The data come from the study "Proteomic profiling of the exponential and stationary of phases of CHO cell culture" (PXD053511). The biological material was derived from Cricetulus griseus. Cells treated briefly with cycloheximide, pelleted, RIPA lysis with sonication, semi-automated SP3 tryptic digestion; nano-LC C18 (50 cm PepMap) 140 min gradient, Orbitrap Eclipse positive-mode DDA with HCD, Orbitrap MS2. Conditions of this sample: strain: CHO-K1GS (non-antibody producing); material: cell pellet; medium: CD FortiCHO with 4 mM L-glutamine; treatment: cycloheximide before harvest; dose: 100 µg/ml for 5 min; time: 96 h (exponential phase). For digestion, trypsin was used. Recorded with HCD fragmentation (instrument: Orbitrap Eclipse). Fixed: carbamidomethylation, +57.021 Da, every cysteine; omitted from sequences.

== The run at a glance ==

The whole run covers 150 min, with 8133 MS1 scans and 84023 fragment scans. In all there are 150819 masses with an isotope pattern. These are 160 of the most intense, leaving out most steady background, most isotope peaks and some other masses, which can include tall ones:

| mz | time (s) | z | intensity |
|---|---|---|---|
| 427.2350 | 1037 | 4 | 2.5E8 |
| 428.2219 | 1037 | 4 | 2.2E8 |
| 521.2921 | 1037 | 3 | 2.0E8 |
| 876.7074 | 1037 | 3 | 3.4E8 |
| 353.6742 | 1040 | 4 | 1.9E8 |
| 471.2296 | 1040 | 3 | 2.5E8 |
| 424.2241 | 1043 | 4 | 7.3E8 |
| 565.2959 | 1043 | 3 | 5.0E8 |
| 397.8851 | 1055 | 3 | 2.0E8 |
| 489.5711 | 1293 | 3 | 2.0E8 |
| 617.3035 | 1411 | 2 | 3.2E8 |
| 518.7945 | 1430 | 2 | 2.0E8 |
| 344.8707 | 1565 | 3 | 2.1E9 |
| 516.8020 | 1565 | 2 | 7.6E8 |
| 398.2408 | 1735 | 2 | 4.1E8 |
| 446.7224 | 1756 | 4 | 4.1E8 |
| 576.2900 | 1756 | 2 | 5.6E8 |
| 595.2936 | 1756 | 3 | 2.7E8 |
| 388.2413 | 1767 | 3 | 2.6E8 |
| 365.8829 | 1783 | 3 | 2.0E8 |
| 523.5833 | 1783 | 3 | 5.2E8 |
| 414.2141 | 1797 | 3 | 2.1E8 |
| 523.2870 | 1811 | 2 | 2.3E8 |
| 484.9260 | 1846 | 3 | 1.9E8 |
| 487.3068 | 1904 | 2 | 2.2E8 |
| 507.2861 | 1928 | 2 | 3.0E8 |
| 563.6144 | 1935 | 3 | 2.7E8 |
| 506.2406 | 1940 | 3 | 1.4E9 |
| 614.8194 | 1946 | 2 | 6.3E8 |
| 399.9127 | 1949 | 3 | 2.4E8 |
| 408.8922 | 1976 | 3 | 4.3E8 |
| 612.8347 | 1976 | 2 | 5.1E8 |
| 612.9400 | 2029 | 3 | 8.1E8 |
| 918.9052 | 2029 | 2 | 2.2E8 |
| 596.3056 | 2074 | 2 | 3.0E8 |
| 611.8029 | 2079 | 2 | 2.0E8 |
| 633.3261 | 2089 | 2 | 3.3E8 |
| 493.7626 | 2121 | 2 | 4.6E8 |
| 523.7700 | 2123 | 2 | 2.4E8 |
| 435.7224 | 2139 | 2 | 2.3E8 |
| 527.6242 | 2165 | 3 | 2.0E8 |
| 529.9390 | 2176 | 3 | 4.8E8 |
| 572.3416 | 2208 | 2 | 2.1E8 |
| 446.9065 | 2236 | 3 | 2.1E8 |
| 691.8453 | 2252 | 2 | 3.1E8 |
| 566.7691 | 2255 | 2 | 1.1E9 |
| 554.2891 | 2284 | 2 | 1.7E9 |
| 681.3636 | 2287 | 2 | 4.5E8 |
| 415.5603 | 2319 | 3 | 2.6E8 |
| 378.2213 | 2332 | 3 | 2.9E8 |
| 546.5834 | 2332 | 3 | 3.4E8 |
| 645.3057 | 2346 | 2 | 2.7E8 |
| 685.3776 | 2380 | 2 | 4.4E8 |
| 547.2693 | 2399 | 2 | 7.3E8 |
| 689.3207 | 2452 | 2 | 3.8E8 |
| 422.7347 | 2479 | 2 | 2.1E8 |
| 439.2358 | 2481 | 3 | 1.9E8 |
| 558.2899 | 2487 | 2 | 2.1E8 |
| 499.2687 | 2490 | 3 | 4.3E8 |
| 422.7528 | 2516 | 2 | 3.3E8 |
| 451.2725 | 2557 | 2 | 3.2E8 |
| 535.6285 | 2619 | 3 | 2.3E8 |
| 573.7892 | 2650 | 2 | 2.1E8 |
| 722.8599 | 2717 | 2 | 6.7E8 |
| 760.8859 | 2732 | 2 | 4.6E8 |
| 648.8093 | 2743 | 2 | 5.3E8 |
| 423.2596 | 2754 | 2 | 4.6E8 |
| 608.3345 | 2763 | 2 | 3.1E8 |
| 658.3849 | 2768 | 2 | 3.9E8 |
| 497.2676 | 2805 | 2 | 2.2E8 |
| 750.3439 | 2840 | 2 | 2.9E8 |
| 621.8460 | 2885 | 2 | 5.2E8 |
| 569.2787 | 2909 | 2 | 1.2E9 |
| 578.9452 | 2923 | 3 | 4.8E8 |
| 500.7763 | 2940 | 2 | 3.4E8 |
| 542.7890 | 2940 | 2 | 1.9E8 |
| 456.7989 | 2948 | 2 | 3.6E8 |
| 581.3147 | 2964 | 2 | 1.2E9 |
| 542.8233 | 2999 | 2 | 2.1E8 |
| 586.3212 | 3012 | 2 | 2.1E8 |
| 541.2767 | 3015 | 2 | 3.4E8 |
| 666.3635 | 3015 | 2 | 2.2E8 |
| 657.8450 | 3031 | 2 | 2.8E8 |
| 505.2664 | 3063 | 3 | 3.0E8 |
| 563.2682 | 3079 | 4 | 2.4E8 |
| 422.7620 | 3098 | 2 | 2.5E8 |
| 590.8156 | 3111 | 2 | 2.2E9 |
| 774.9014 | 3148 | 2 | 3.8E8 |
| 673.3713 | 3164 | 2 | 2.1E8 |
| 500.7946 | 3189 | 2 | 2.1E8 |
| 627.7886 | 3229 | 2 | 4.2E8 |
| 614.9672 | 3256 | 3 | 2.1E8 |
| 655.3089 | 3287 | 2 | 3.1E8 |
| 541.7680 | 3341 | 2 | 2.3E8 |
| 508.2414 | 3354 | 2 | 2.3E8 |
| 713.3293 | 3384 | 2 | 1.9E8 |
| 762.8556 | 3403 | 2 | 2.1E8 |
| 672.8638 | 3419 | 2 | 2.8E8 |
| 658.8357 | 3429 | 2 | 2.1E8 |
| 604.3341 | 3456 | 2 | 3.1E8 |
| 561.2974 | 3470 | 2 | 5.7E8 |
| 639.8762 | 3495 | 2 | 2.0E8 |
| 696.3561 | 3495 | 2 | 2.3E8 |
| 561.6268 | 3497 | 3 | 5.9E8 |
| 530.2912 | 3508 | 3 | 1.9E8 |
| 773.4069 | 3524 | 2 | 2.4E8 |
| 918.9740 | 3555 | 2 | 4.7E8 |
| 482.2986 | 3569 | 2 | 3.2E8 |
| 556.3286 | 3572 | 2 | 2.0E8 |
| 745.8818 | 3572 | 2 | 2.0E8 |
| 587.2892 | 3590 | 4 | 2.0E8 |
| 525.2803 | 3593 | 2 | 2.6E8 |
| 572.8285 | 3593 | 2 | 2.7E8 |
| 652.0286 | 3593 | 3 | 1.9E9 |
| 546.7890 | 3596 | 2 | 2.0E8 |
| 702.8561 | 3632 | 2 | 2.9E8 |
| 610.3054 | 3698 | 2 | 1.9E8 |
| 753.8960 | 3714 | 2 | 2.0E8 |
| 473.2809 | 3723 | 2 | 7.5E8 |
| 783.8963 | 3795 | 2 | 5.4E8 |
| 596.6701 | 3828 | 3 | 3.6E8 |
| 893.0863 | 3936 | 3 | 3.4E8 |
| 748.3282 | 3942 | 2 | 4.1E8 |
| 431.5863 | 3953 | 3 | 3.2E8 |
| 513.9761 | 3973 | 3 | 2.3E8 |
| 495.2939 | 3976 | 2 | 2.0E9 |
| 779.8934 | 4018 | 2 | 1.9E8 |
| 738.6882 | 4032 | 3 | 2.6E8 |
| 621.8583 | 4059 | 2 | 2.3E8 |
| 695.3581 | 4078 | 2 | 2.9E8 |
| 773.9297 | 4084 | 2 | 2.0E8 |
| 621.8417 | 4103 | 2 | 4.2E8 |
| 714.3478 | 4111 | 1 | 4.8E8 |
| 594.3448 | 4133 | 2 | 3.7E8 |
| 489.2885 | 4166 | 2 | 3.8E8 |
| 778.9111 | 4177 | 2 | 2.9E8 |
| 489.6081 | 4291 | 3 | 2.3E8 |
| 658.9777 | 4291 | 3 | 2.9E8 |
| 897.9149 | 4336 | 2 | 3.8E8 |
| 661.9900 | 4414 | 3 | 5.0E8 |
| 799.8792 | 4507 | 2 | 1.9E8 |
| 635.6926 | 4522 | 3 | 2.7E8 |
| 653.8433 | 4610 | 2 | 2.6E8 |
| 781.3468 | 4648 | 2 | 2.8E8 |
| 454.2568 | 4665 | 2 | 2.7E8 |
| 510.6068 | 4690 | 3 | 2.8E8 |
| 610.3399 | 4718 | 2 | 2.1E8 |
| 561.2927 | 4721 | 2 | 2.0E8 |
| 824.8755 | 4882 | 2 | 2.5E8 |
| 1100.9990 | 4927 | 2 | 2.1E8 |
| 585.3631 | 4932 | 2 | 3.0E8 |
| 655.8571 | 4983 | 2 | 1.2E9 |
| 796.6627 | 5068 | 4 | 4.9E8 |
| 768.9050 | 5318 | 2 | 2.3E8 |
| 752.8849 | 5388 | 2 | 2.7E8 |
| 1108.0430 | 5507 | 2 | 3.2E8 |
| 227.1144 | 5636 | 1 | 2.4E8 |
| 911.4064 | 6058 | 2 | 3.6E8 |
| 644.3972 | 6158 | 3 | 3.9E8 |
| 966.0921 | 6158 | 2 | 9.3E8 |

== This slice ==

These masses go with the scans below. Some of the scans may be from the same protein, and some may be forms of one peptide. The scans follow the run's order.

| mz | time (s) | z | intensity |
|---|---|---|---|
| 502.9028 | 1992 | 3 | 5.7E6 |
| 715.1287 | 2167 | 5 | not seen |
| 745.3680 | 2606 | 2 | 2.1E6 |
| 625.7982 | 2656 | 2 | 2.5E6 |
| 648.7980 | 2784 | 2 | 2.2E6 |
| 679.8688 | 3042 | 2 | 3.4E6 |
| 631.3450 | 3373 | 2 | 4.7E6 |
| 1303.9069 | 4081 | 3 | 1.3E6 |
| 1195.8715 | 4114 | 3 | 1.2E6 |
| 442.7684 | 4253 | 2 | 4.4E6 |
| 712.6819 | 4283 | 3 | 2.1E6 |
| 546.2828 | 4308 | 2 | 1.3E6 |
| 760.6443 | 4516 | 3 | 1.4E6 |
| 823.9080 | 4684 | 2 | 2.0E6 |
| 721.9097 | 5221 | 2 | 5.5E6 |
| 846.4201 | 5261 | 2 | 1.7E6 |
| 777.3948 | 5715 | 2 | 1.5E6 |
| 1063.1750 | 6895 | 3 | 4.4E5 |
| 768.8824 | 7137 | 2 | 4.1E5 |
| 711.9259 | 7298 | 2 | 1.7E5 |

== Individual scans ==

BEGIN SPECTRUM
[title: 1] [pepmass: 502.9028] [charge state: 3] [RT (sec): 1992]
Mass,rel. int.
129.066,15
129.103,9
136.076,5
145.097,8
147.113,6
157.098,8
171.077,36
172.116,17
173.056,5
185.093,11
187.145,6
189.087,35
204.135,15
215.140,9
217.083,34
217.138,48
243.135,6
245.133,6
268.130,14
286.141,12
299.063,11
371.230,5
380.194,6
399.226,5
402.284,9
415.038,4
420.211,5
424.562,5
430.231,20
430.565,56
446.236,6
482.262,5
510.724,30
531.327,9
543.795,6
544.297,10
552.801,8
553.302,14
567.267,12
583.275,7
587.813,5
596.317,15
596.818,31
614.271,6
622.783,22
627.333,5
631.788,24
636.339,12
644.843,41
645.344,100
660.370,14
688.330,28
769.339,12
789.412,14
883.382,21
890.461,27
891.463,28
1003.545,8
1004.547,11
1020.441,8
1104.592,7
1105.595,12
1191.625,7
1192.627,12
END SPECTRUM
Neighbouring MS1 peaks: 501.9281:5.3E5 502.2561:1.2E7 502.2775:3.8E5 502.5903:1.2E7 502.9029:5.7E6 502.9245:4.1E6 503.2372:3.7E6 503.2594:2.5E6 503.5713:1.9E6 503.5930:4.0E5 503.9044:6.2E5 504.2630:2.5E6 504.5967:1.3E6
Top hit: MIELHNGEYSEGK
Match confidence: high
Peak identities:
| m/z | ion |
|---|---|
| 129.103 | y1-H2O |
| 136.076 | Y immonium |
| 147.113 | y1 |
| 204.135 | y2 |
| 217.138 | a2 |
| 245.133 | b2 |
| 380.194 | ELH internal |
| 420.211 | y4 |
| 510.724 | y9²⁺ |
| 567.267 | y10²⁺ |
| 583.275 | y5 |
| 622.783 | y11-H2O²⁺ |
| 631.788 | y11²⁺ |
| 688.330 | y12²⁺ |
| 769.339 | y7 |
| 883.382 | y8 |
| 1020.441 | y9 |
Further peaks fit a co-eluting peptide: TDPSTLTEEEVRK (3+), giving b2 217.083, y3 402.284, y4 531.327, y5 660.370, y6 789.412, y7 890.461, y8 1003.545, y9 1104.592, y10 1191.625

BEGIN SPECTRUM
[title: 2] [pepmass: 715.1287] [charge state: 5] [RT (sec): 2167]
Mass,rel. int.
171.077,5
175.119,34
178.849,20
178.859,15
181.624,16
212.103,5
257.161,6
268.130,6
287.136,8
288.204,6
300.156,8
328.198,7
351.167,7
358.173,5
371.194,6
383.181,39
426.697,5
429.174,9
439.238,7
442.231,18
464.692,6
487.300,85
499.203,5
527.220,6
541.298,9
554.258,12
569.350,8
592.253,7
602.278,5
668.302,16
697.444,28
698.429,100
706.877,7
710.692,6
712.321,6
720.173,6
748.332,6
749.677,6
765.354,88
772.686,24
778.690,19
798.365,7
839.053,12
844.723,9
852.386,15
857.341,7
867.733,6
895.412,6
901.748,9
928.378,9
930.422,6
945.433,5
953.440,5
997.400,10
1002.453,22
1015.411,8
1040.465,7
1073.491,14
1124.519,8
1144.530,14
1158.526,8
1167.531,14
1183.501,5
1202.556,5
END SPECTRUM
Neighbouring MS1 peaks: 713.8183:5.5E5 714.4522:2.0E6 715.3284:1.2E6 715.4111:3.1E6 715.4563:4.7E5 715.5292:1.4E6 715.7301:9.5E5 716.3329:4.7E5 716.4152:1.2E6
Top hit: SGSSHASQDASVSYPQHHVGNLSPTSTSPNSYER
Match confidence: fairly high
Peak identities:
| m/z | ion |
|---|---|
| 175.119 | y1 |
| 212.103 | PN internal |
| 287.136 | y2-NH3 |
| 383.181 | y6²⁺ |
| 426.697 | y7²⁺ |
| 429.174 | b9²⁺ |
| 464.692 | b10²⁺ |
| 499.203 | b11-H2O²⁺ |
| 527.220 | b6 |
| 554.258 | y4 |
| 592.253 | b13-H2O²⁺ |
| 668.302 | y5 |
| 748.332 | y6-NH3 |
| 749.677 | b22³⁺ |
| 765.354 | y6 |
| 778.690 | b23³⁺ |
| 844.723 | b25³⁺ |
| 852.386 | y7 |
| 857.341 | b9 |
| 928.378 | b10 |
| 953.440 | y8 |
| 997.400 | b11-H2O |
| 1015.411 | b11 |
| 1040.465 | y9 |
| 1158.526 | b23-H2O²⁺ |
| 1167.531 | b23²⁺ |
| 1183.501 | b13-H2O |

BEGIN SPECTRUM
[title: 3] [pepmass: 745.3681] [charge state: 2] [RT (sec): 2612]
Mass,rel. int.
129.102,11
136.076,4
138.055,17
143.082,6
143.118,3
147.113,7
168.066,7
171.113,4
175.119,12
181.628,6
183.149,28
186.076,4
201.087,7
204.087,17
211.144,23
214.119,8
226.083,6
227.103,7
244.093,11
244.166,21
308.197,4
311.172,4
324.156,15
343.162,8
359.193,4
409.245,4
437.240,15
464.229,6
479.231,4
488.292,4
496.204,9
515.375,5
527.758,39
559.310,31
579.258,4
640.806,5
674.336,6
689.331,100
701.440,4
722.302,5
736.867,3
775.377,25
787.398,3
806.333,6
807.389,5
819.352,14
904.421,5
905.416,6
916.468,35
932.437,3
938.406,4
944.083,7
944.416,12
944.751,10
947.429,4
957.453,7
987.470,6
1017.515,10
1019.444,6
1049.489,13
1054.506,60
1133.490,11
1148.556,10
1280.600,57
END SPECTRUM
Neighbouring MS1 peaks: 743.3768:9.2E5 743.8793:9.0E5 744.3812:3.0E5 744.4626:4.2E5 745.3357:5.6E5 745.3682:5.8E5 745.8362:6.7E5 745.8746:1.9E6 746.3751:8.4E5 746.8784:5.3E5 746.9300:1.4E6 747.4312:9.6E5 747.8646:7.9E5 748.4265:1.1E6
Top hit: AVGNMTPSAQMVQR
Match confidence: fairly high
Peak identities:
| m/z | ion |
|---|---|
| 143.118 | a2 |
| 171.113 | b2 |
| 175.119 | y1 |
| 916.468 | y8 |
| 957.453 | b10 |
| 1017.515 | y9 |
| 1148.556 | y10 |
Further peaks fit a co-eluting peptide: ENINDEPVDMSAR (2+), giving b2 244.093, y4 464.229, y5 579.258, y7 775.377, y8 904.421, y9 1019.444, y10 1133.490

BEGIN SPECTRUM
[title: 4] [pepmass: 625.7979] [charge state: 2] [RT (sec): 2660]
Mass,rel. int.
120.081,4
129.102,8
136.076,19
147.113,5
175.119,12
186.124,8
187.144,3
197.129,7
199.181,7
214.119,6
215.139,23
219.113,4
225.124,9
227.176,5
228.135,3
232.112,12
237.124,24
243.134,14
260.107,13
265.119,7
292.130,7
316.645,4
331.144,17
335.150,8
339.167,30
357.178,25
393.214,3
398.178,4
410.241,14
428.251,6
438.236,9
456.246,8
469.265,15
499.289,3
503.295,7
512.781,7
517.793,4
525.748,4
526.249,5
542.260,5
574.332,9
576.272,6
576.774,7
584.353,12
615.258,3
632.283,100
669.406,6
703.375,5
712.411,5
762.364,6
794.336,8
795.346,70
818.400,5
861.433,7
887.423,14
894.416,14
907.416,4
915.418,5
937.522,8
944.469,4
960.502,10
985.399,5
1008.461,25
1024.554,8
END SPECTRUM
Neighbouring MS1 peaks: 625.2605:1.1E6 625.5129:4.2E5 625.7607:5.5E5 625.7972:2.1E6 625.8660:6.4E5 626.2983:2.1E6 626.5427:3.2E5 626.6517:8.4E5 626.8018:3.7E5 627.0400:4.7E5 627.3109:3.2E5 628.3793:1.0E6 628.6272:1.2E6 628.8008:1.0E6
Top hit: ELNVYPAECR
Match confidence: high
Peak identities:
| m/z | ion |
|---|---|
| 136.076 | Y immonium |
| 175.119 | y1 |
| 186.124 | NV-CO internal |
| 214.119 | NV internal |
| 215.139 | a2 |
| 225.124 | b2-H2O |
| 228.135 | LN internal |
| 243.134 | b2 |
| 316.645 | y5²⁺ |
| 335.150 | y2 |
| 339.167 | b3-H2O |
| 357.178 | b3 |
| 398.178 | y6²⁺ |
| 428.251 | a4 |
| 438.236 | b4-H2O |
| 456.246 | b4 |
| 615.258 | y5-NH3 |
| 632.283 | y5 |
| 795.346 | y6 |
| 894.416 | y7 |
| 1008.461 | y8 |

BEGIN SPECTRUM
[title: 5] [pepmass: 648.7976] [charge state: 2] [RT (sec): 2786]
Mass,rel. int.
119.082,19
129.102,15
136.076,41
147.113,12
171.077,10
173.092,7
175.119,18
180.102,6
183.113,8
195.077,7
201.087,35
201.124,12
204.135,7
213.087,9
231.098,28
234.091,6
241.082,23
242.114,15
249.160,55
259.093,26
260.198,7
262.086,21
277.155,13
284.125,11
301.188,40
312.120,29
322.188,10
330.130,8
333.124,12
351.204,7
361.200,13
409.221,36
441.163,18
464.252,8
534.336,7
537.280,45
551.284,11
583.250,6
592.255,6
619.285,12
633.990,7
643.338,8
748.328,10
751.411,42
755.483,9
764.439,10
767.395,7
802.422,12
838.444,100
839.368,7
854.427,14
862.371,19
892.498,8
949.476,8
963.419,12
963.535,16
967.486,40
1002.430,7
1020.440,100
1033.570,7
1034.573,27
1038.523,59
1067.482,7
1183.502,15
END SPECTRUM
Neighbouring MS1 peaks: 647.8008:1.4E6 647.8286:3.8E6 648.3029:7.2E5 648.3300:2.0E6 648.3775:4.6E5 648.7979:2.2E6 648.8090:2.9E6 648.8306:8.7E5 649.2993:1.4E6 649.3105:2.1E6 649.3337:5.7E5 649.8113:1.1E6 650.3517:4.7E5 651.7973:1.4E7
Top hit: LYGTNEEEWR
Match confidence: high
Peak identities:
| m/z | ion |
|---|---|
| 136.076 | Y immonium |
| 175.119 | y1 |
| 249.160 | a2 |
| 277.155 | b2 |
| 361.200 | y2 |
| 583.250 | y9-H2O²⁺ |
| 592.255 | y9²⁺ |
| 619.285 | y4 |
| 748.328 | y5 |
| 862.371 | y6 |
| 963.419 | y7 |
| 1002.430 | y8-H2O |
| 1020.440 | y8 |
| 1183.502 | y9 |
Further peaks fit a co-eluting peptide: TCAAQLVSYPGK (2+), giving y1 147.113, y2 204.135, b2 262.086, y3 301.188, b3 333.124, y4 464.252, y5 551.284, y10 1033.570

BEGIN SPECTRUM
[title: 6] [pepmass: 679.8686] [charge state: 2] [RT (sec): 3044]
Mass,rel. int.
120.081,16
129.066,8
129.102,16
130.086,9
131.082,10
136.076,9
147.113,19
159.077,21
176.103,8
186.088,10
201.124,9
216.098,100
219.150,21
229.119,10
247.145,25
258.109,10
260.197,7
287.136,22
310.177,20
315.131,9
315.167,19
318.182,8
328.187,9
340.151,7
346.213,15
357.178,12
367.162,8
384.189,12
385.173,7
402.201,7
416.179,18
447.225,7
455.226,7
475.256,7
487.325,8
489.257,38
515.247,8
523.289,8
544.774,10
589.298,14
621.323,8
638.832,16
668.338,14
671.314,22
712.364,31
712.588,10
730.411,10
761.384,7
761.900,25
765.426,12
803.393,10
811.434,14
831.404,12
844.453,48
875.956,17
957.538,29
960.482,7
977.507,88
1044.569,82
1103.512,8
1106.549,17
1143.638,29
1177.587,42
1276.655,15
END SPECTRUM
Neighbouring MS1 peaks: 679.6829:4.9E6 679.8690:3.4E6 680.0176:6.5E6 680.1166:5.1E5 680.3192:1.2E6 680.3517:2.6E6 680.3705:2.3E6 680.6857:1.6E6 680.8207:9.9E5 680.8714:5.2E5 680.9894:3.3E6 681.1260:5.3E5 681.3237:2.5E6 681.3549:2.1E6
Top hit: TNVSINNENLLK
Match confidence: high
Peak identities:
| m/z | ion |
|---|---|
| 129.102 | y1-H2O |
| 130.086 | y1-NH3 |
| 147.113 | y1 |
| 216.098 | b2 |
| 260.197 | y2 |
| 315.167 | b3 |
| 357.178 | ENL internal |
| 384.189 | b4-H2O |
| 385.173 | b4-NH3 |
| 402.201 | b4 |
| 487.325 | y4 |
| 730.411 | y6 |
| 844.453 | y7 |
| 957.538 | y8 |
| 1044.569 | y9 |
| 1143.638 | y10 |

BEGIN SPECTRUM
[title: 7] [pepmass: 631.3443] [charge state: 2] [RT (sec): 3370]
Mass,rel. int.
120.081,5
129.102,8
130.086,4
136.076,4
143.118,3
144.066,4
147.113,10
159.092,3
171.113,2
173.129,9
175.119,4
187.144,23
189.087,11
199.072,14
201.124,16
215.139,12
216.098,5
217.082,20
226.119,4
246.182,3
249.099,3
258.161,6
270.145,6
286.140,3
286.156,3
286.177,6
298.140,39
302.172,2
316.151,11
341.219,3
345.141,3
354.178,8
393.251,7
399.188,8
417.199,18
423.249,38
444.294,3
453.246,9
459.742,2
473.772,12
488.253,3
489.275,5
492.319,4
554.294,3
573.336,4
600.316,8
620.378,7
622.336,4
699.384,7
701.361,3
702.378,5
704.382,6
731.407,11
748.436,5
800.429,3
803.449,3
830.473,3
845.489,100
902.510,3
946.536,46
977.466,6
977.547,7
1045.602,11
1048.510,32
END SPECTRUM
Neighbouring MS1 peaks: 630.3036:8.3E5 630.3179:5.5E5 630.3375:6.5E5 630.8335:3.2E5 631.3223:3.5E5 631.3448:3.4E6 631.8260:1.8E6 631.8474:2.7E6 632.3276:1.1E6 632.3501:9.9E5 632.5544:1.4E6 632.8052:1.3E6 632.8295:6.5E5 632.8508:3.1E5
Top hit: DTVTPQQVFVK
Match confidence: high
Peak identities:
| m/z | ion |
|---|---|
| 120.081 | F immonium |
| 129.102 | y1-H2O |
| 130.086 | y1-NH3 |
| 147.113 | y1 |
| 173.129 | TV-CO internal |
| 189.087 | a2 |
| 199.072 | b2-H2O |
| 201.124 | TV internal |
| 217.082 | b2 |
| 226.119 | PQ internal |
| 246.182 | y2 |
| 298.140 | b3-H2O |
| 302.172 | TVT internal |
| 316.151 | b3 |
| 354.178 | PQQ internal |
| 393.251 | y3 |
| 399.188 | b4-H2O |
| 417.199 | b4 |
| 423.249 | y7²⁺ |
| 453.246 | PQQV internal |
| 473.772 | y8²⁺ |
| 492.319 | y4 |
| 600.316 | PQQVF internal |
| 620.378 | y5 |
| 622.336 | precursor-H2O²⁺ |
| 699.384 | PQQVFV internal |
| 731.407 | y6-NH3 |
| 748.436 | y6 |
| 845.489 | y7 |
| 946.536 | y8 |
| 1045.602 | y9 |
Further peaks fit a co-eluting peptide: WVFKEEGVLR (2+), giving y1 175.119, b2 286.156, y4 444.294, y5 573.336, y6 702.378, y7 830.473, y8 977.547

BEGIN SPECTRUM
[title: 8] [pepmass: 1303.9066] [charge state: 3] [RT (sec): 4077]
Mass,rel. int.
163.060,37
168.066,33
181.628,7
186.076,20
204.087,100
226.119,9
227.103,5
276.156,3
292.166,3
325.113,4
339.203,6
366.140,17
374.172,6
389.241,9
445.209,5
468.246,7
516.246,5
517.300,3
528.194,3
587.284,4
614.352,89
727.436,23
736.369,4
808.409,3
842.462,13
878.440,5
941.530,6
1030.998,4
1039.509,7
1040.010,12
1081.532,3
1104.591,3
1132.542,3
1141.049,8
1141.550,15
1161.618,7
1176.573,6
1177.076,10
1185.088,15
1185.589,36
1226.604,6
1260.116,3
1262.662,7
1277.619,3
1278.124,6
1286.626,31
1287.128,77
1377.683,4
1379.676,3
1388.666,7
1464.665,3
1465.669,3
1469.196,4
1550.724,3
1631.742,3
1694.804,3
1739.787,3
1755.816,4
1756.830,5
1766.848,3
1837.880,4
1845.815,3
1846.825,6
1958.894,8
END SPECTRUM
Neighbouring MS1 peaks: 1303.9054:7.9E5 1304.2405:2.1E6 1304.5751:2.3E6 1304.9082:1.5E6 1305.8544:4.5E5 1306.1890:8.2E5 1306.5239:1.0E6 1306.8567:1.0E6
Top hit: YKPEFAAAN[Glycan:HexNAc2Hex7]DTGYVDIPQLEK
Match confidence: fairly high
Peak identities:
| m/z | ion |
|---|---|
| 168.066 | ox HexNAc-2H2O |
| 186.076 | ox HexNAc-H2O |
| 204.087 | ox HexNAc |
| 226.119 | PQ internal |
| 227.103 | PE internal |
| 276.156 | y2 |
| 292.166 | b2 |
| 339.203 | IPQ internal |
| 366.140 | ox HexHexNAc |
| 374.172 | PEF internal |
| 389.241 | y3 |
| 445.209 | PEFA internal |
| 468.246 | PQLE internal |
| 516.246 | PEFAA internal |
| 517.300 | y4 |
| 528.194 | ox Hex2HexNAc |
| 587.284 | PEFAAA internal |
| 614.352 | y5 |
| 727.436 | y6 |
| 736.369 | b6 |
| 808.409 | y15-H2O²⁺ |
| 842.462 | y7 |
| 878.440 | b8 |
| 941.530 | y8 |
| 1030.998 | y19-NH3²⁺ |
| 1039.509 | y19²⁺ |
| 1040.010 | y19²⁺ M+1 |
| 1104.591 | y9 |
| 1161.618 | y10 |
| 1185.088 | Y0²⁺ |
| 1185.589 | Y0²⁺ M+1 |
| 1262.662 | y11 |
| 1286.626 | Y1²⁺ |
| 1287.128 | Y1²⁺ M+1 |
| 1377.683 | y12 |
| 1469.196 | Y3²⁺ |
| 1755.816 | b16 |
| 1756.830 | b16 M+1 |

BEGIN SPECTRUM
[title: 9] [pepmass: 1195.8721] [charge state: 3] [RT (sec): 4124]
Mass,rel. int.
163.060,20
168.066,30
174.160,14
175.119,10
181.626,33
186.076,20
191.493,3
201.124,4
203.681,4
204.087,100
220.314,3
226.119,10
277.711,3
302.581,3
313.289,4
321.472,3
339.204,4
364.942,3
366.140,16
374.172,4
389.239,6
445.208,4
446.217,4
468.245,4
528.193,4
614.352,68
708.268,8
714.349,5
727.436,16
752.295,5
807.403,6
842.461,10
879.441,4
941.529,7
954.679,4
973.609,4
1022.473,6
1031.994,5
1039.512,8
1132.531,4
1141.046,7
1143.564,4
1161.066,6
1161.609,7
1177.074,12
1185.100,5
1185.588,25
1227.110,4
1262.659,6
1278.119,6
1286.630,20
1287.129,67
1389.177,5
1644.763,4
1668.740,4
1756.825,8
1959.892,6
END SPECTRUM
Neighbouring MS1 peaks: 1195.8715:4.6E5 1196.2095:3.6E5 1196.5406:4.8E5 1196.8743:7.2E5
Top hit: YKPEFAAAN[Glycan:HexNAc2Hex5]DTGYVDIPQLEK
Match confidence: fairly high
Peak identities:
| m/z | ion |
|---|---|
| 168.066 | ox HexNAc-2H2O |
| 186.076 | ox HexNAc-H2O |
| 204.087 | ox HexNAc |
| 226.119 | PQ internal |
| 339.204 | IPQ internal |
| 366.140 | ox HexHexNAc |
| 374.172 | PEF internal |
| 389.239 | y3 |
| 445.208 | PEFA internal |
| 468.245 | PQLE internal |
| 528.193 | ox Hex2HexNAc |
| 614.352 | y5 |
| 727.436 | y6 |
| 807.403 | b7 |
| 842.461 | y7 |
| 941.529 | y8 |
| 1039.512 | y19²⁺ |
| 1161.609 | y10 |
| 1185.100 | Y0²⁺ |
| 1262.659 | y11 |
| 1286.630 | Y1²⁺ |

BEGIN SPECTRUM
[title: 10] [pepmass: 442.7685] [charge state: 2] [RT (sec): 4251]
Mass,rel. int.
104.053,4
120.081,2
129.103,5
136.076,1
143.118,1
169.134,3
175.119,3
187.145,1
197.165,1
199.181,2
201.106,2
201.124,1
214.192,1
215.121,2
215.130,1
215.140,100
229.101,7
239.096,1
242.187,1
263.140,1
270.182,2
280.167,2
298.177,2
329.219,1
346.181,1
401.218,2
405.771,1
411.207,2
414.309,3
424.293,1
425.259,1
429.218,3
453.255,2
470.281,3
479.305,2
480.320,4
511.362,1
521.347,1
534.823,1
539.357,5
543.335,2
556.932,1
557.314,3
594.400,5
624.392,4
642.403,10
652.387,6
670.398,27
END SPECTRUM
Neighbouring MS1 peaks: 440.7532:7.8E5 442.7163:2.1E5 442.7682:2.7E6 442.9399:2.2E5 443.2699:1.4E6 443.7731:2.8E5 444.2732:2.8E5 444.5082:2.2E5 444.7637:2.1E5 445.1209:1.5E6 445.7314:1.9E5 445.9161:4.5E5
Top hit: KLSLPMPV
Match confidence: fairly high
Peak identities:
| m/z | ion |
|---|---|
| 104.053 | M immonium |
| 201.106 | PM-CO internal |
| 201.124 | LS internal |
| 214.192 | a2 |
| 215.140 | y2 |
| 229.101 | PM internal |
| 242.187 | b2 |
| 270.182 | b5²⁺ |
| 280.167 | SLP-H2O internal |
| 298.177 | SLP internal |
| 329.219 | b3 |
| 346.181 | y3 |
| 424.293 | b4-H2O |
| 429.218 | SLPM internal |
| 511.362 | a5 |
| 521.347 | b5-H2O |
| 539.357 | b5 |
| 642.403 | a6 |
| 652.387 | b6-H2O |
| 670.398 | b6 |

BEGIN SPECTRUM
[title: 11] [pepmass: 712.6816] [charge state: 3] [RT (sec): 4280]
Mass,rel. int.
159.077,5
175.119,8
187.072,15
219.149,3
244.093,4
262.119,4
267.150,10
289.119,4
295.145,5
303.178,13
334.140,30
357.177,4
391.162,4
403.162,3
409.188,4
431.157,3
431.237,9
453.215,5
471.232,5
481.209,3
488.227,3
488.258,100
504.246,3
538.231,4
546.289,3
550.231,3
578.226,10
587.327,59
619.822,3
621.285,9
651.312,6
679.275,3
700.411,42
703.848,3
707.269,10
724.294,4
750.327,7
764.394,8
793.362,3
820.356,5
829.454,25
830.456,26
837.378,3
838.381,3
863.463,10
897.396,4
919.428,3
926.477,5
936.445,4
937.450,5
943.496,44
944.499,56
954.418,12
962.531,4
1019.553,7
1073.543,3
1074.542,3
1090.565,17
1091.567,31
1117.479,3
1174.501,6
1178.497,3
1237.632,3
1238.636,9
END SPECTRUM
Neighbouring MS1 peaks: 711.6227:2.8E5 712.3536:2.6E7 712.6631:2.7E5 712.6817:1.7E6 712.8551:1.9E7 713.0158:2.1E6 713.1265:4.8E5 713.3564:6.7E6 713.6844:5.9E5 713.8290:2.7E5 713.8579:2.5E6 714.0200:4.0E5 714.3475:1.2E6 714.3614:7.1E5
Top hit: ELDHGVLVVGYGFEGTDSNK
Match confidence: fairly high
Peak identities:
| m/z | ion |
|---|---|
| 621.285 | y6 |
| 651.312 | b6 |
| 750.327 | y7 |
| 764.394 | b7 |
| 863.463 | b8 |
| 897.396 | y8 |
| 954.418 | y9 |
| 962.531 | b9 |
| 1019.553 | b10 |
| 1117.479 | y10 |
| 1174.501 | y11 |
Further peaks fit a co-eluting peptide: GEFFNELVGQQR (2+), giving y1 175.119, b2 187.072, y2 303.178, b3 334.140, y3 431.237, b4 481.209, y4 488.258, y5 587.327, y6 700.411, b6 724.294, y7 829.454, b7 837.378, b8 936.445, y8 943.496, y9 1090.565, y10 1237.632

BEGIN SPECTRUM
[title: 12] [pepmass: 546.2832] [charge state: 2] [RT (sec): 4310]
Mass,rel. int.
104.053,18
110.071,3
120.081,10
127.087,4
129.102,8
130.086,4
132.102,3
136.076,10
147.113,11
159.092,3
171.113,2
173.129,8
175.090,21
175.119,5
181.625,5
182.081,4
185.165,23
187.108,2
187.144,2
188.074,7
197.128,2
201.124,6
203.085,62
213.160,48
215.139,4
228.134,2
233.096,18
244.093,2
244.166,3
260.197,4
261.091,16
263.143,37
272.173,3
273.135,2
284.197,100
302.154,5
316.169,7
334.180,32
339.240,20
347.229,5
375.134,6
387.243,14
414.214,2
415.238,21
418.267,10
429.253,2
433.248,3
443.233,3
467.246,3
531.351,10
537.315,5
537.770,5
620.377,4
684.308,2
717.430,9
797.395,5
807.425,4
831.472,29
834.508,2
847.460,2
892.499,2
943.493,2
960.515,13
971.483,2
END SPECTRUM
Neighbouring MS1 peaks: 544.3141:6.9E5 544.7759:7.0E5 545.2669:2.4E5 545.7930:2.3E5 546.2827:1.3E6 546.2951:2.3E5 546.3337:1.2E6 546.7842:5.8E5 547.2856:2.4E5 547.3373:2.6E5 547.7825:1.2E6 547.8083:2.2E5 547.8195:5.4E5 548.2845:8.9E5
Top hit: MENWLASIK
Match confidence: high
Peak identities:
| m/z | ion |
|---|---|
| 104.053 | M immonium |
| 129.102 | y1-H2O |
| 130.086 | y1-NH3 |
| 147.113 | y1 |
| 159.092 | W immonium |
| 201.124 | y4-NH3²⁺ |
| 233.096 | a2 |
| 260.197 | y2 |
| 261.091 | b2 |
| 347.229 | y3 |
| 375.134 | b3 |
| 414.214 | NWL internal |
| 418.267 | y4 |
| 531.351 | y5 |
| 537.770 | precursor-NH3²⁺ |
| 717.430 | y6 |
| 831.472 | y7 |
| 943.493 | y8-NH3 |
| 960.515 | y8 |

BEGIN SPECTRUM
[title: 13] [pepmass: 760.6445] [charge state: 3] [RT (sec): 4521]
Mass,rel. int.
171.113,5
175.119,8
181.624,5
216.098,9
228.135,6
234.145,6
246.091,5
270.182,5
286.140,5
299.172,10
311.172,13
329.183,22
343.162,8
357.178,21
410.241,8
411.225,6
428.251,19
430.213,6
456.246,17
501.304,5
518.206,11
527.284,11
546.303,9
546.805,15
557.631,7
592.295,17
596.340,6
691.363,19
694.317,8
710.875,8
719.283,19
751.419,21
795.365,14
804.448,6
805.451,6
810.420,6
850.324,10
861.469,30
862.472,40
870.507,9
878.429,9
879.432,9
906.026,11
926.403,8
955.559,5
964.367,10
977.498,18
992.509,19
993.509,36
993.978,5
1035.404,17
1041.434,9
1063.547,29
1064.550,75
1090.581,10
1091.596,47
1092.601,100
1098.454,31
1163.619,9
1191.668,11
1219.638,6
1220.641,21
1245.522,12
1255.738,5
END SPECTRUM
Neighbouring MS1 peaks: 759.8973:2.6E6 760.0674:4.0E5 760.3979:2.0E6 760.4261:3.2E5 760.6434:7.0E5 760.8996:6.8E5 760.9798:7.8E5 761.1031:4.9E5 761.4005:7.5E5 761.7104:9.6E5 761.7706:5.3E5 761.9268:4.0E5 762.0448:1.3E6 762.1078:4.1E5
Top hit: HGYTMEMNAFGDMTNEEFR
Match confidence: high
Peak identities:
| m/z | ion |
|---|---|
| 175.119 | y1 |
| 518.206 | b9²⁺ |
| 694.317 | y5 |
| 719.283 | b6 |
| 795.365 | y6 |
| 850.324 | b7 |
| 926.403 | y7 |
| 964.367 | b8 |
| 1035.404 | b9 |
| 1041.434 | y8 |
| 1098.454 | y9 |
| 1245.522 | y10 |
Further peaks fit a co-eluting peptide: ADIGVAMGIVGSDVSK (2+), giving y2 234.145, b4 357.178, b5 456.246, b6 527.284, y6 592.295, y7 691.363, y8 804.448, y9 861.469, y10 992.509, y11 1063.547, y13 1219.638

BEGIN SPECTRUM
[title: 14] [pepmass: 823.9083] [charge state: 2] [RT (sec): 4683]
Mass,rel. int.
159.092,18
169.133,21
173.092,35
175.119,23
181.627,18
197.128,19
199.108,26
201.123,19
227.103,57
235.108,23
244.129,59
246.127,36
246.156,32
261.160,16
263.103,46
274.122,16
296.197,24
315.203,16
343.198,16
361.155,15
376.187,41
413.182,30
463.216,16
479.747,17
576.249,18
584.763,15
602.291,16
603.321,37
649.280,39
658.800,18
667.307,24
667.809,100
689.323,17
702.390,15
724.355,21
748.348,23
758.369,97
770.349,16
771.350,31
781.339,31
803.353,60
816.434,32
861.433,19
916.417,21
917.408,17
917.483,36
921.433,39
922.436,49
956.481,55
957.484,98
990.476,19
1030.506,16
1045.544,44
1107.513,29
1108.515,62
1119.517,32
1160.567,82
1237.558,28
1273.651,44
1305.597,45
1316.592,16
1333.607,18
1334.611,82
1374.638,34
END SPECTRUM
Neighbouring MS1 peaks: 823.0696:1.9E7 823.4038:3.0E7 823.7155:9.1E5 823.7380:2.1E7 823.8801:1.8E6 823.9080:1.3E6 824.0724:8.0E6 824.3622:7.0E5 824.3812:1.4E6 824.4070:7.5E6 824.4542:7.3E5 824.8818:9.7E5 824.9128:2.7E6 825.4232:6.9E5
Top hit: LSLPEWYPNEEAAK
Match confidence: fairly high
Peak identities:
| m/z | ion |
|---|---|
| 159.092 | W immonium |
| 201.123 | b2 |
| 296.197 | b3-H2O |
| 658.800 | y11-NH3²⁺ |
| 667.307 | y11²⁺ |
| 758.369 | y7 |
| 921.433 | y8 |
| 1107.513 | y9 |
| 1316.592 | y11-NH3 |
| 1333.607 | y11 |
Further peaks fit a co-eluting peptide: FNEEHIPDSPFVVPVASPSGDAR (3+), giving y1 175.119, y2 246.156, y6 602.291, y7 689.323, b6 770.349, y10 956.481

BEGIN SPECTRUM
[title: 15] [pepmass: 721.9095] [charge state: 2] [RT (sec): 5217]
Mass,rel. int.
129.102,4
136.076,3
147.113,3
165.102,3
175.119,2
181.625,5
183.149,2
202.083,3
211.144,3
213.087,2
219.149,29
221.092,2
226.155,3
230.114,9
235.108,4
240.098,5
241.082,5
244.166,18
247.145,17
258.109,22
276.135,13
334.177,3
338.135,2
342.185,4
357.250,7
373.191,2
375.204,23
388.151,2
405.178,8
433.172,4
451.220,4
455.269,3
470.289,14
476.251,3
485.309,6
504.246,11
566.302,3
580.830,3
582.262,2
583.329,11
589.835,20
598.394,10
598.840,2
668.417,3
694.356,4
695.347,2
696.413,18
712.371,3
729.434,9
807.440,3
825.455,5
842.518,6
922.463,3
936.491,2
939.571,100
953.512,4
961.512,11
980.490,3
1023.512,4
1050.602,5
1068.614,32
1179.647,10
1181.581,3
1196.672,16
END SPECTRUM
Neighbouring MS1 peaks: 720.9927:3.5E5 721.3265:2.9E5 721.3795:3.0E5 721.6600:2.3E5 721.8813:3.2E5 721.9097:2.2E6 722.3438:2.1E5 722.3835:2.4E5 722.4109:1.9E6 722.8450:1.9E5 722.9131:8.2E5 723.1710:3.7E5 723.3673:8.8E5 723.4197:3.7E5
Top hit: VFQEPLMLQLPK
Match confidence: high
Peak identities:
| m/z | ion |
|---|---|
| 129.102 | y1-H2O |
| 147.113 | y1 |
| 183.149 | PL-CO internal |
| 211.144 | PL internal |
| 219.149 | a2 |
| 226.155 | y2-H2O |
| 230.114 | QE-CO internal |
| 240.098 | QE-H2O internal |
| 244.166 | y2 |
| 247.145 | b2 |
| 258.109 | QE internal |
| 276.135 | FQ internal |
| 342.185 | PLM internal |
| 357.250 | y3 |
| 373.191 | MLQ internal |
| 375.204 | b3 |
| 405.178 | FQE internal |
| 455.269 | PLML internal |
| 470.289 | y8²⁺ |
| 476.251 | a4 |
| 485.309 | y4 |
| 504.246 | b4 |
| 583.329 | PLMLQ internal |
| 589.835 | y10-H2O²⁺ |
| 598.394 | y5 |
| 598.840 | y10²⁺ |
| 696.413 | PLMLQL internal |
| 729.434 | y6 |
| 842.518 | y7 |
| 939.571 | y8 |
| 1050.602 | y9-H2O |
| 1068.614 | y9 |
| 1179.647 | y10-NH3 |
| 1196.672 | y10 |

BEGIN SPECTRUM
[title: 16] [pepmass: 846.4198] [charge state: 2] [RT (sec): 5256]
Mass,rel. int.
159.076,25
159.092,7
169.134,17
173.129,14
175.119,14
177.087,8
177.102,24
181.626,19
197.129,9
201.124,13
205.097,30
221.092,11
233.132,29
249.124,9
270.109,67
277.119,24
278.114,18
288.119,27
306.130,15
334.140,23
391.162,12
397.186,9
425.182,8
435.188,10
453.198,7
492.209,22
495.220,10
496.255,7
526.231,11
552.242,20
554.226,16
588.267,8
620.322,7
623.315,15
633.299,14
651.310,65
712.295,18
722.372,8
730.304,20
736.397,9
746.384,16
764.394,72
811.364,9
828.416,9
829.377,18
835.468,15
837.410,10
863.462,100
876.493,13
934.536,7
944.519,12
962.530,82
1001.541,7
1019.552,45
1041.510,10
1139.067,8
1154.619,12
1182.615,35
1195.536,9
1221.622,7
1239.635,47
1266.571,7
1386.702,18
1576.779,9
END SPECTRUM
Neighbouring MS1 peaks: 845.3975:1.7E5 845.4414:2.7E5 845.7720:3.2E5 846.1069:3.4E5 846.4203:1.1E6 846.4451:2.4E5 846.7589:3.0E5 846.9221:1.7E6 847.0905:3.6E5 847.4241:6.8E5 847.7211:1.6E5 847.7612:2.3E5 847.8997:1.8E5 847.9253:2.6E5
Against scan 11, this peptide measures about 444.20 Da lighter. The peaks in common include that scan's b6, b7, b8, b9 and b10. Shifted by that mass: scan 11's y6 to 177.087 (y2 here), y7 to 306.130 (y3 here), y8 to 453.198 (y4 here), y11 to 730.304 (y7 here).
Top hit: ELDHGVLVVGYGFEGT
Match confidence: high
Peak identities:
| m/z | ion |
|---|---|
| 159.076 | y2-H2O |
| 177.087 | y2 |
| 177.102 | GF-CO internal |
| 205.097 | GF internal |
| 221.092 | GY internal |
| 249.124 | FE-CO internal |
| 277.119 | FE internal |
| 278.114 | GYG internal |
| 288.119 | y3-H2O |
| 306.130 | y3 |
| 334.140 | GFE internal |
| 391.162 | GFEG internal |
| 425.182 | GYGF internal |
| 435.188 | y4-H2O |
| 453.198 | y4 |
| 492.209 | y5-H2O |
| 495.220 | b4 |
| 552.242 | b5 |
| 620.322 | b12²⁺ |
| 623.315 | a6 |
| 633.299 | b6-H2O |
| 651.310 | b6 |
| 712.295 | y7-H2O |
| 730.304 | y7 |
| 736.397 | a7 |
| 746.384 | b7-H2O |
| 764.394 | b7 |
| 811.364 | y8-H2O |
| 829.377 | y8 |
| 835.468 | a8 |
| 837.410 | precursor-H2O²⁺ |
| 863.462 | b8 |
| 934.536 | a9 |
| 944.519 | b9-H2O |
| 962.530 | b9 |
| 1001.541 | b10-H2O |
| 1019.552 | b10 |
| 1154.619 | a11 |
| 1182.615 | b11 |
| 1221.622 | b12-H2O |
| 1239.635 | b12 |
| 1386.702 | b13 |

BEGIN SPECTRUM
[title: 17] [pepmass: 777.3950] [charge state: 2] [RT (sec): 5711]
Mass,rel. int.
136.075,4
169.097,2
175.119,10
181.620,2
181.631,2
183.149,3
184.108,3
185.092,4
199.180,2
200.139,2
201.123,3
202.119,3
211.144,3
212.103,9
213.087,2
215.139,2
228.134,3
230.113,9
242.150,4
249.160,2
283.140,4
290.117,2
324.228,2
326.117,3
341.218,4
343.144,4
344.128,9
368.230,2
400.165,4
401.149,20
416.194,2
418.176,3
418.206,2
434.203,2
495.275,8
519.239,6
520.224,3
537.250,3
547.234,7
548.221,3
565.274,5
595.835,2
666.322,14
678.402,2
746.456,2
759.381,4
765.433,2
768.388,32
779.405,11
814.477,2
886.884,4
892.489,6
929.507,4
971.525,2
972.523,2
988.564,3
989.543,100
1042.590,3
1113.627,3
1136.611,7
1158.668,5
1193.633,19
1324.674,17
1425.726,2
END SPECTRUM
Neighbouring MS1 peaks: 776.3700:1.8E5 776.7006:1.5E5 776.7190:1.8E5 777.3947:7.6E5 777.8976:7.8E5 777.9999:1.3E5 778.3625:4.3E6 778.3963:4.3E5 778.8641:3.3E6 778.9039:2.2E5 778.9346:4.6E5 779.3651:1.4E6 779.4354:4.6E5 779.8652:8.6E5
Top hit: QTMGFPLLTFQDR
Match confidence: high
Peak identities:
| m/z | ion |
|---|---|
| 175.119 | y1 |
| 183.149 | PL-CO internal |
| 202.119 | a2 |
| 211.144 | PL internal |
| 212.103 | b2-H2O |
| 213.087 | b2-NH3 |
| 215.139 | LT internal |
| 230.113 | b2 |
| 290.117 | TMG internal |
| 324.228 | PLL internal |
| 343.144 | b3-H2O |
| 344.128 | b3-NH3 |
| 400.165 | b4-H2O |
| 401.149 | b4-NH3 |
| 418.176 | b4 |
| 418.206 | y3 |
| 495.275 | y8²⁺ |
| 547.234 | b5-H2O |
| 548.221 | b5-NH3 |
| 565.274 | y4 |
| 666.322 | y5 |
| 768.388 | precursor-H2O²⁺ |
| 779.405 | y6 |
| 892.489 | y7 |
| 971.525 | y8-H2O |
| 972.523 | y8-NH3 |
| 989.543 | y8 |
| 1136.611 | y9 |
| 1193.633 | y10 |
| 1324.674 | y11 |
| 1425.726 | y12 |

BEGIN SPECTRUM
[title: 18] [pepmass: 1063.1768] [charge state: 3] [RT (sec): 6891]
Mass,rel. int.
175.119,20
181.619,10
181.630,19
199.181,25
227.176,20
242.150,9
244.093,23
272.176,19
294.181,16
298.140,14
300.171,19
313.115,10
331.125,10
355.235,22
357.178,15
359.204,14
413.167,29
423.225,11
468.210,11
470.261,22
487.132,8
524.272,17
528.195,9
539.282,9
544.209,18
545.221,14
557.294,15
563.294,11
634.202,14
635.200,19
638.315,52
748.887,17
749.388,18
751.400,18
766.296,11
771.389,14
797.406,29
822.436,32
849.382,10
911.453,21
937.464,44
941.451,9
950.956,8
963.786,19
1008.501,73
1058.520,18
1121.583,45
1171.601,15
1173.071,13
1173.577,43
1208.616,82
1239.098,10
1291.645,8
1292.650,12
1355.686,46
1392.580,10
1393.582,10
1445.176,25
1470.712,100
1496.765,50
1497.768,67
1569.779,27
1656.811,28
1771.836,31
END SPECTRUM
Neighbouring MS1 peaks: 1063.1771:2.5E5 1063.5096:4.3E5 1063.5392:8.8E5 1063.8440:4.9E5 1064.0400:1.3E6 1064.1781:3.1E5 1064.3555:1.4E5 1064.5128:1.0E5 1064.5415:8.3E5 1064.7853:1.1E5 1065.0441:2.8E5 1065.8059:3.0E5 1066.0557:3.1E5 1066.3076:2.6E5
Top hit: LWPAEDMPFTESGMVPDILFNPHGFPSR
Match confidence: fairly high
Peak identities:
| m/z | ion |
|---|---|
| 175.119 | y1 |
| 272.176 | a2 |
| 300.171 | b2 |
| 359.204 | y3 |
| 563.294 | y5 |
| 748.887 | y13²⁺ |
| 749.388 | y13²⁺ M+1 |
| 797.406 | y7 |
| 911.453 | y8 |
| 1058.520 | y9 |
| 1171.601 | y10 |
| 1173.071 | y21²⁺ |
| 1496.765 | y13 |
| 1497.768 | y13 M+1 |

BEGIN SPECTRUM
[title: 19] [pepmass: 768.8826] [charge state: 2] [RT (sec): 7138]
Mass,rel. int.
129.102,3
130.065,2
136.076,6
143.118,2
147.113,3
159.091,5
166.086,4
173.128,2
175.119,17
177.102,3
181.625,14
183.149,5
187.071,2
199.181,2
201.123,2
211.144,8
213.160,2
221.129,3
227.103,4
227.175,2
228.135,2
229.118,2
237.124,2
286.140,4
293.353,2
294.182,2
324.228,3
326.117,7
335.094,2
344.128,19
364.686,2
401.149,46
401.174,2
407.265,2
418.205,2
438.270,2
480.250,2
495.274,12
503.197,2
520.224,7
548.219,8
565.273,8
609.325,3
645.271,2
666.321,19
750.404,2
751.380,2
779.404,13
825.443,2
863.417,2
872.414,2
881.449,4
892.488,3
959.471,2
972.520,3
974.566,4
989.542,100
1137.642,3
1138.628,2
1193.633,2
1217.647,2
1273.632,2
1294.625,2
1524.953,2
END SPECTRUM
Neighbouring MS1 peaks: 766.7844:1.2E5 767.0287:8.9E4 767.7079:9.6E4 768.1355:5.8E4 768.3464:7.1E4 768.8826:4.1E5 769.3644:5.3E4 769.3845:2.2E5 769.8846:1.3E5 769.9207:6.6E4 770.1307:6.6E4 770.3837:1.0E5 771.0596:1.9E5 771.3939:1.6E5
Compared with scan 17, this peptide measures about 17.02 Da lighter. Shared peaks include scan 17's y3, y4, y5, y6, y7, y8, y8²⁺ and y10. Shifted by that mass: that scan's b4 to 401.149.
Top hit: [Gln->pyro-Glu]-QTMGFPLLTFQDR
Match confidence: high
Peak identities:
| m/z | ion |
|---|---|
| 175.119 | y1 |
| 183.149 | PL-CO internal |
| 199.181 | LL-CO internal |
| 211.144 | PL internal |
| 227.175 | LL internal |
| 324.228 | PLL internal |
| 326.117 | b3-H2O |
| 344.128 | b3 |
| 401.149 | b4 |
| 401.174 | y3-NH3 |
| 418.205 | y3 |
| 495.274 | y8²⁺ |
| 520.224 | a5 |
| 548.219 | b5 |
| 565.273 | y4 |
| 645.271 | b6 |
| 666.321 | y5 |
| 779.404 | y6 |
| 892.488 | y7 |
| 972.520 | y8-NH3 |
| 989.542 | y8 |
| 1193.633 | y10 |

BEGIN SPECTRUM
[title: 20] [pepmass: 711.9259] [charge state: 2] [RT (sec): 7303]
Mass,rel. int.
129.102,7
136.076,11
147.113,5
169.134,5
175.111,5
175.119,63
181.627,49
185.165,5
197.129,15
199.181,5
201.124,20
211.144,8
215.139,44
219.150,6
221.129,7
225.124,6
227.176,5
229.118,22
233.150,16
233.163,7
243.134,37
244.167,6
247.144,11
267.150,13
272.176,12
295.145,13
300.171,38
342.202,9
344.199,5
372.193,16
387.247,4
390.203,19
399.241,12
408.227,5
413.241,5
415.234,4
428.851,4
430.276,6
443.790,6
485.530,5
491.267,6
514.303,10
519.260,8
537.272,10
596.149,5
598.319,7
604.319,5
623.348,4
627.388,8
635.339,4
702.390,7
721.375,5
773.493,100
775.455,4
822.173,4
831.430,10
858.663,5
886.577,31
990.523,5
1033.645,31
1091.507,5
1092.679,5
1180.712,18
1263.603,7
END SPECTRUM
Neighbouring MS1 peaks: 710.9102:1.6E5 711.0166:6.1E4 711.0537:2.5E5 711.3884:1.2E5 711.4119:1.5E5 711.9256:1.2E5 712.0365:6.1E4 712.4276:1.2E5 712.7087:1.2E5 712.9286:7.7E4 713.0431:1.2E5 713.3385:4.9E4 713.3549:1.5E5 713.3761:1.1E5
Top hit: ELFFLPLGFVLK
Match confidence: fairly high
Peak identities:
| m/z | ion |
|---|---|
| 129.102 | y1-H2O |
| 147.113 | y1 |
| 215.139 | a2 |
| 225.124 | b2-H2O |
| 243.134 | b2 |
| 372.193 | b3-H2O |
| 387.247 | y7²⁺ |
| 390.203 | b3 |
| 408.227 | LFF internal |
| 415.234 | PLGF internal |
| 443.790 | y8²⁺ |
| 514.303 | PLGFV internal |
| 519.260 | b4-H2O |
| 537.272 | b4 |
| 627.388 | PLGFVL internal |
| 773.493 | y7 |
| 886.577 | y8 |
| 1033.645 | y9 |
| 1180.712 | y10 |

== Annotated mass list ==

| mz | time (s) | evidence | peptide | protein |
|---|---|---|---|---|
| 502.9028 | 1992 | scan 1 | MIELHNGEYSEGK | Cathepsin L (G3INC5) |
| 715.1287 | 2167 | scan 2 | SGSSHASQDASVSYPQHHVGNLSPTSTSPNSYER | Rbm7 |
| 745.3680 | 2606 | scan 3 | AVGNMTPSAQMVQR | Rbm7 |
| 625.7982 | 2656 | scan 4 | ELNVYPAECR | Polr1b |
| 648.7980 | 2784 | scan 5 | LYGTNEEEWR | Cathepsin L (G3INC5) |
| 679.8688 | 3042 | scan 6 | TNVSINNENLLK | Polr1b |
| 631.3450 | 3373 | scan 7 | DTVTPQQVFVK | Pals2 |
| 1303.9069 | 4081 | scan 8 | YKPEFAAAN[Glycan:HexNAc2Hex7]DTGYVDIPQLEK | Cathepsin L (G3INC5) |
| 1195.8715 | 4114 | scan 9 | YKPEFAAAN[Glycan:HexNAc2Hex5]DTGYVDIPQLEK | Cathepsin L (G3INC5) |
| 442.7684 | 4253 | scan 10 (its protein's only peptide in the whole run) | KLSLPMPV | Kdelr3 (rests on one peptide) |
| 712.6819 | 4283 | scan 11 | ELDHGVLVVGYGFEGTDSNK | Cathepsin L (G3INC5) |
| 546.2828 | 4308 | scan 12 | MENWLASIK | Polr1b |
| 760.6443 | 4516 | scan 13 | HGYTMEMNAFGDMTNEEFR | Cathepsin L (G3INC5) |
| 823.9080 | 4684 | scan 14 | LSLPEWYPNEEAAK | Polr1b |
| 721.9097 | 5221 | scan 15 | VFQEPLMLQLPK | Cathepsin L (G3INC5) |
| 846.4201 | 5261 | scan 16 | ELDHGVLVVGYGFEGT | Cathepsin L (G3INC5) |
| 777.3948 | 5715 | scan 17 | QTMGFPLLTFQDR | Polr1b |
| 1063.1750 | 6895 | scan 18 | LWPAEDMPFTESGMVPDILFNPHGFPSR | Polr1b |
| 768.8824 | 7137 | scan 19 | [Gln->pyro-Glu]-QTMGFPLLTFQDR | Polr1b |
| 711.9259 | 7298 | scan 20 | ELFFLPLGFVLK | Polr1b |

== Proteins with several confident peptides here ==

- Scans 1, 5, 8, 9, 11, 13, 15 and 16: 7 peptides of Cathepsin L (LOC100768693, G3INC5). These scans cover residues 39-48, 58-89, 105-116, 213-233 and 273-292 of its 333 residues.
- Scans 2 and 3: 2 peptides of RNA-binding protein 7 (Rbm7, A0A3L7HSQ5). These scans cover residues 86-133 of its 265 residues.
- Scans 4, 6, 12, 14, 17, 18, 19 and 20: 7 peptides of DNA-directed RNA polymerase subunit beta (Polr1b, A0A8C2M4S2). These scans cover residues 95-104, 243-254, 312-325, 389-397, 407-418, 694-706 and 896-923 of its 1135 residues.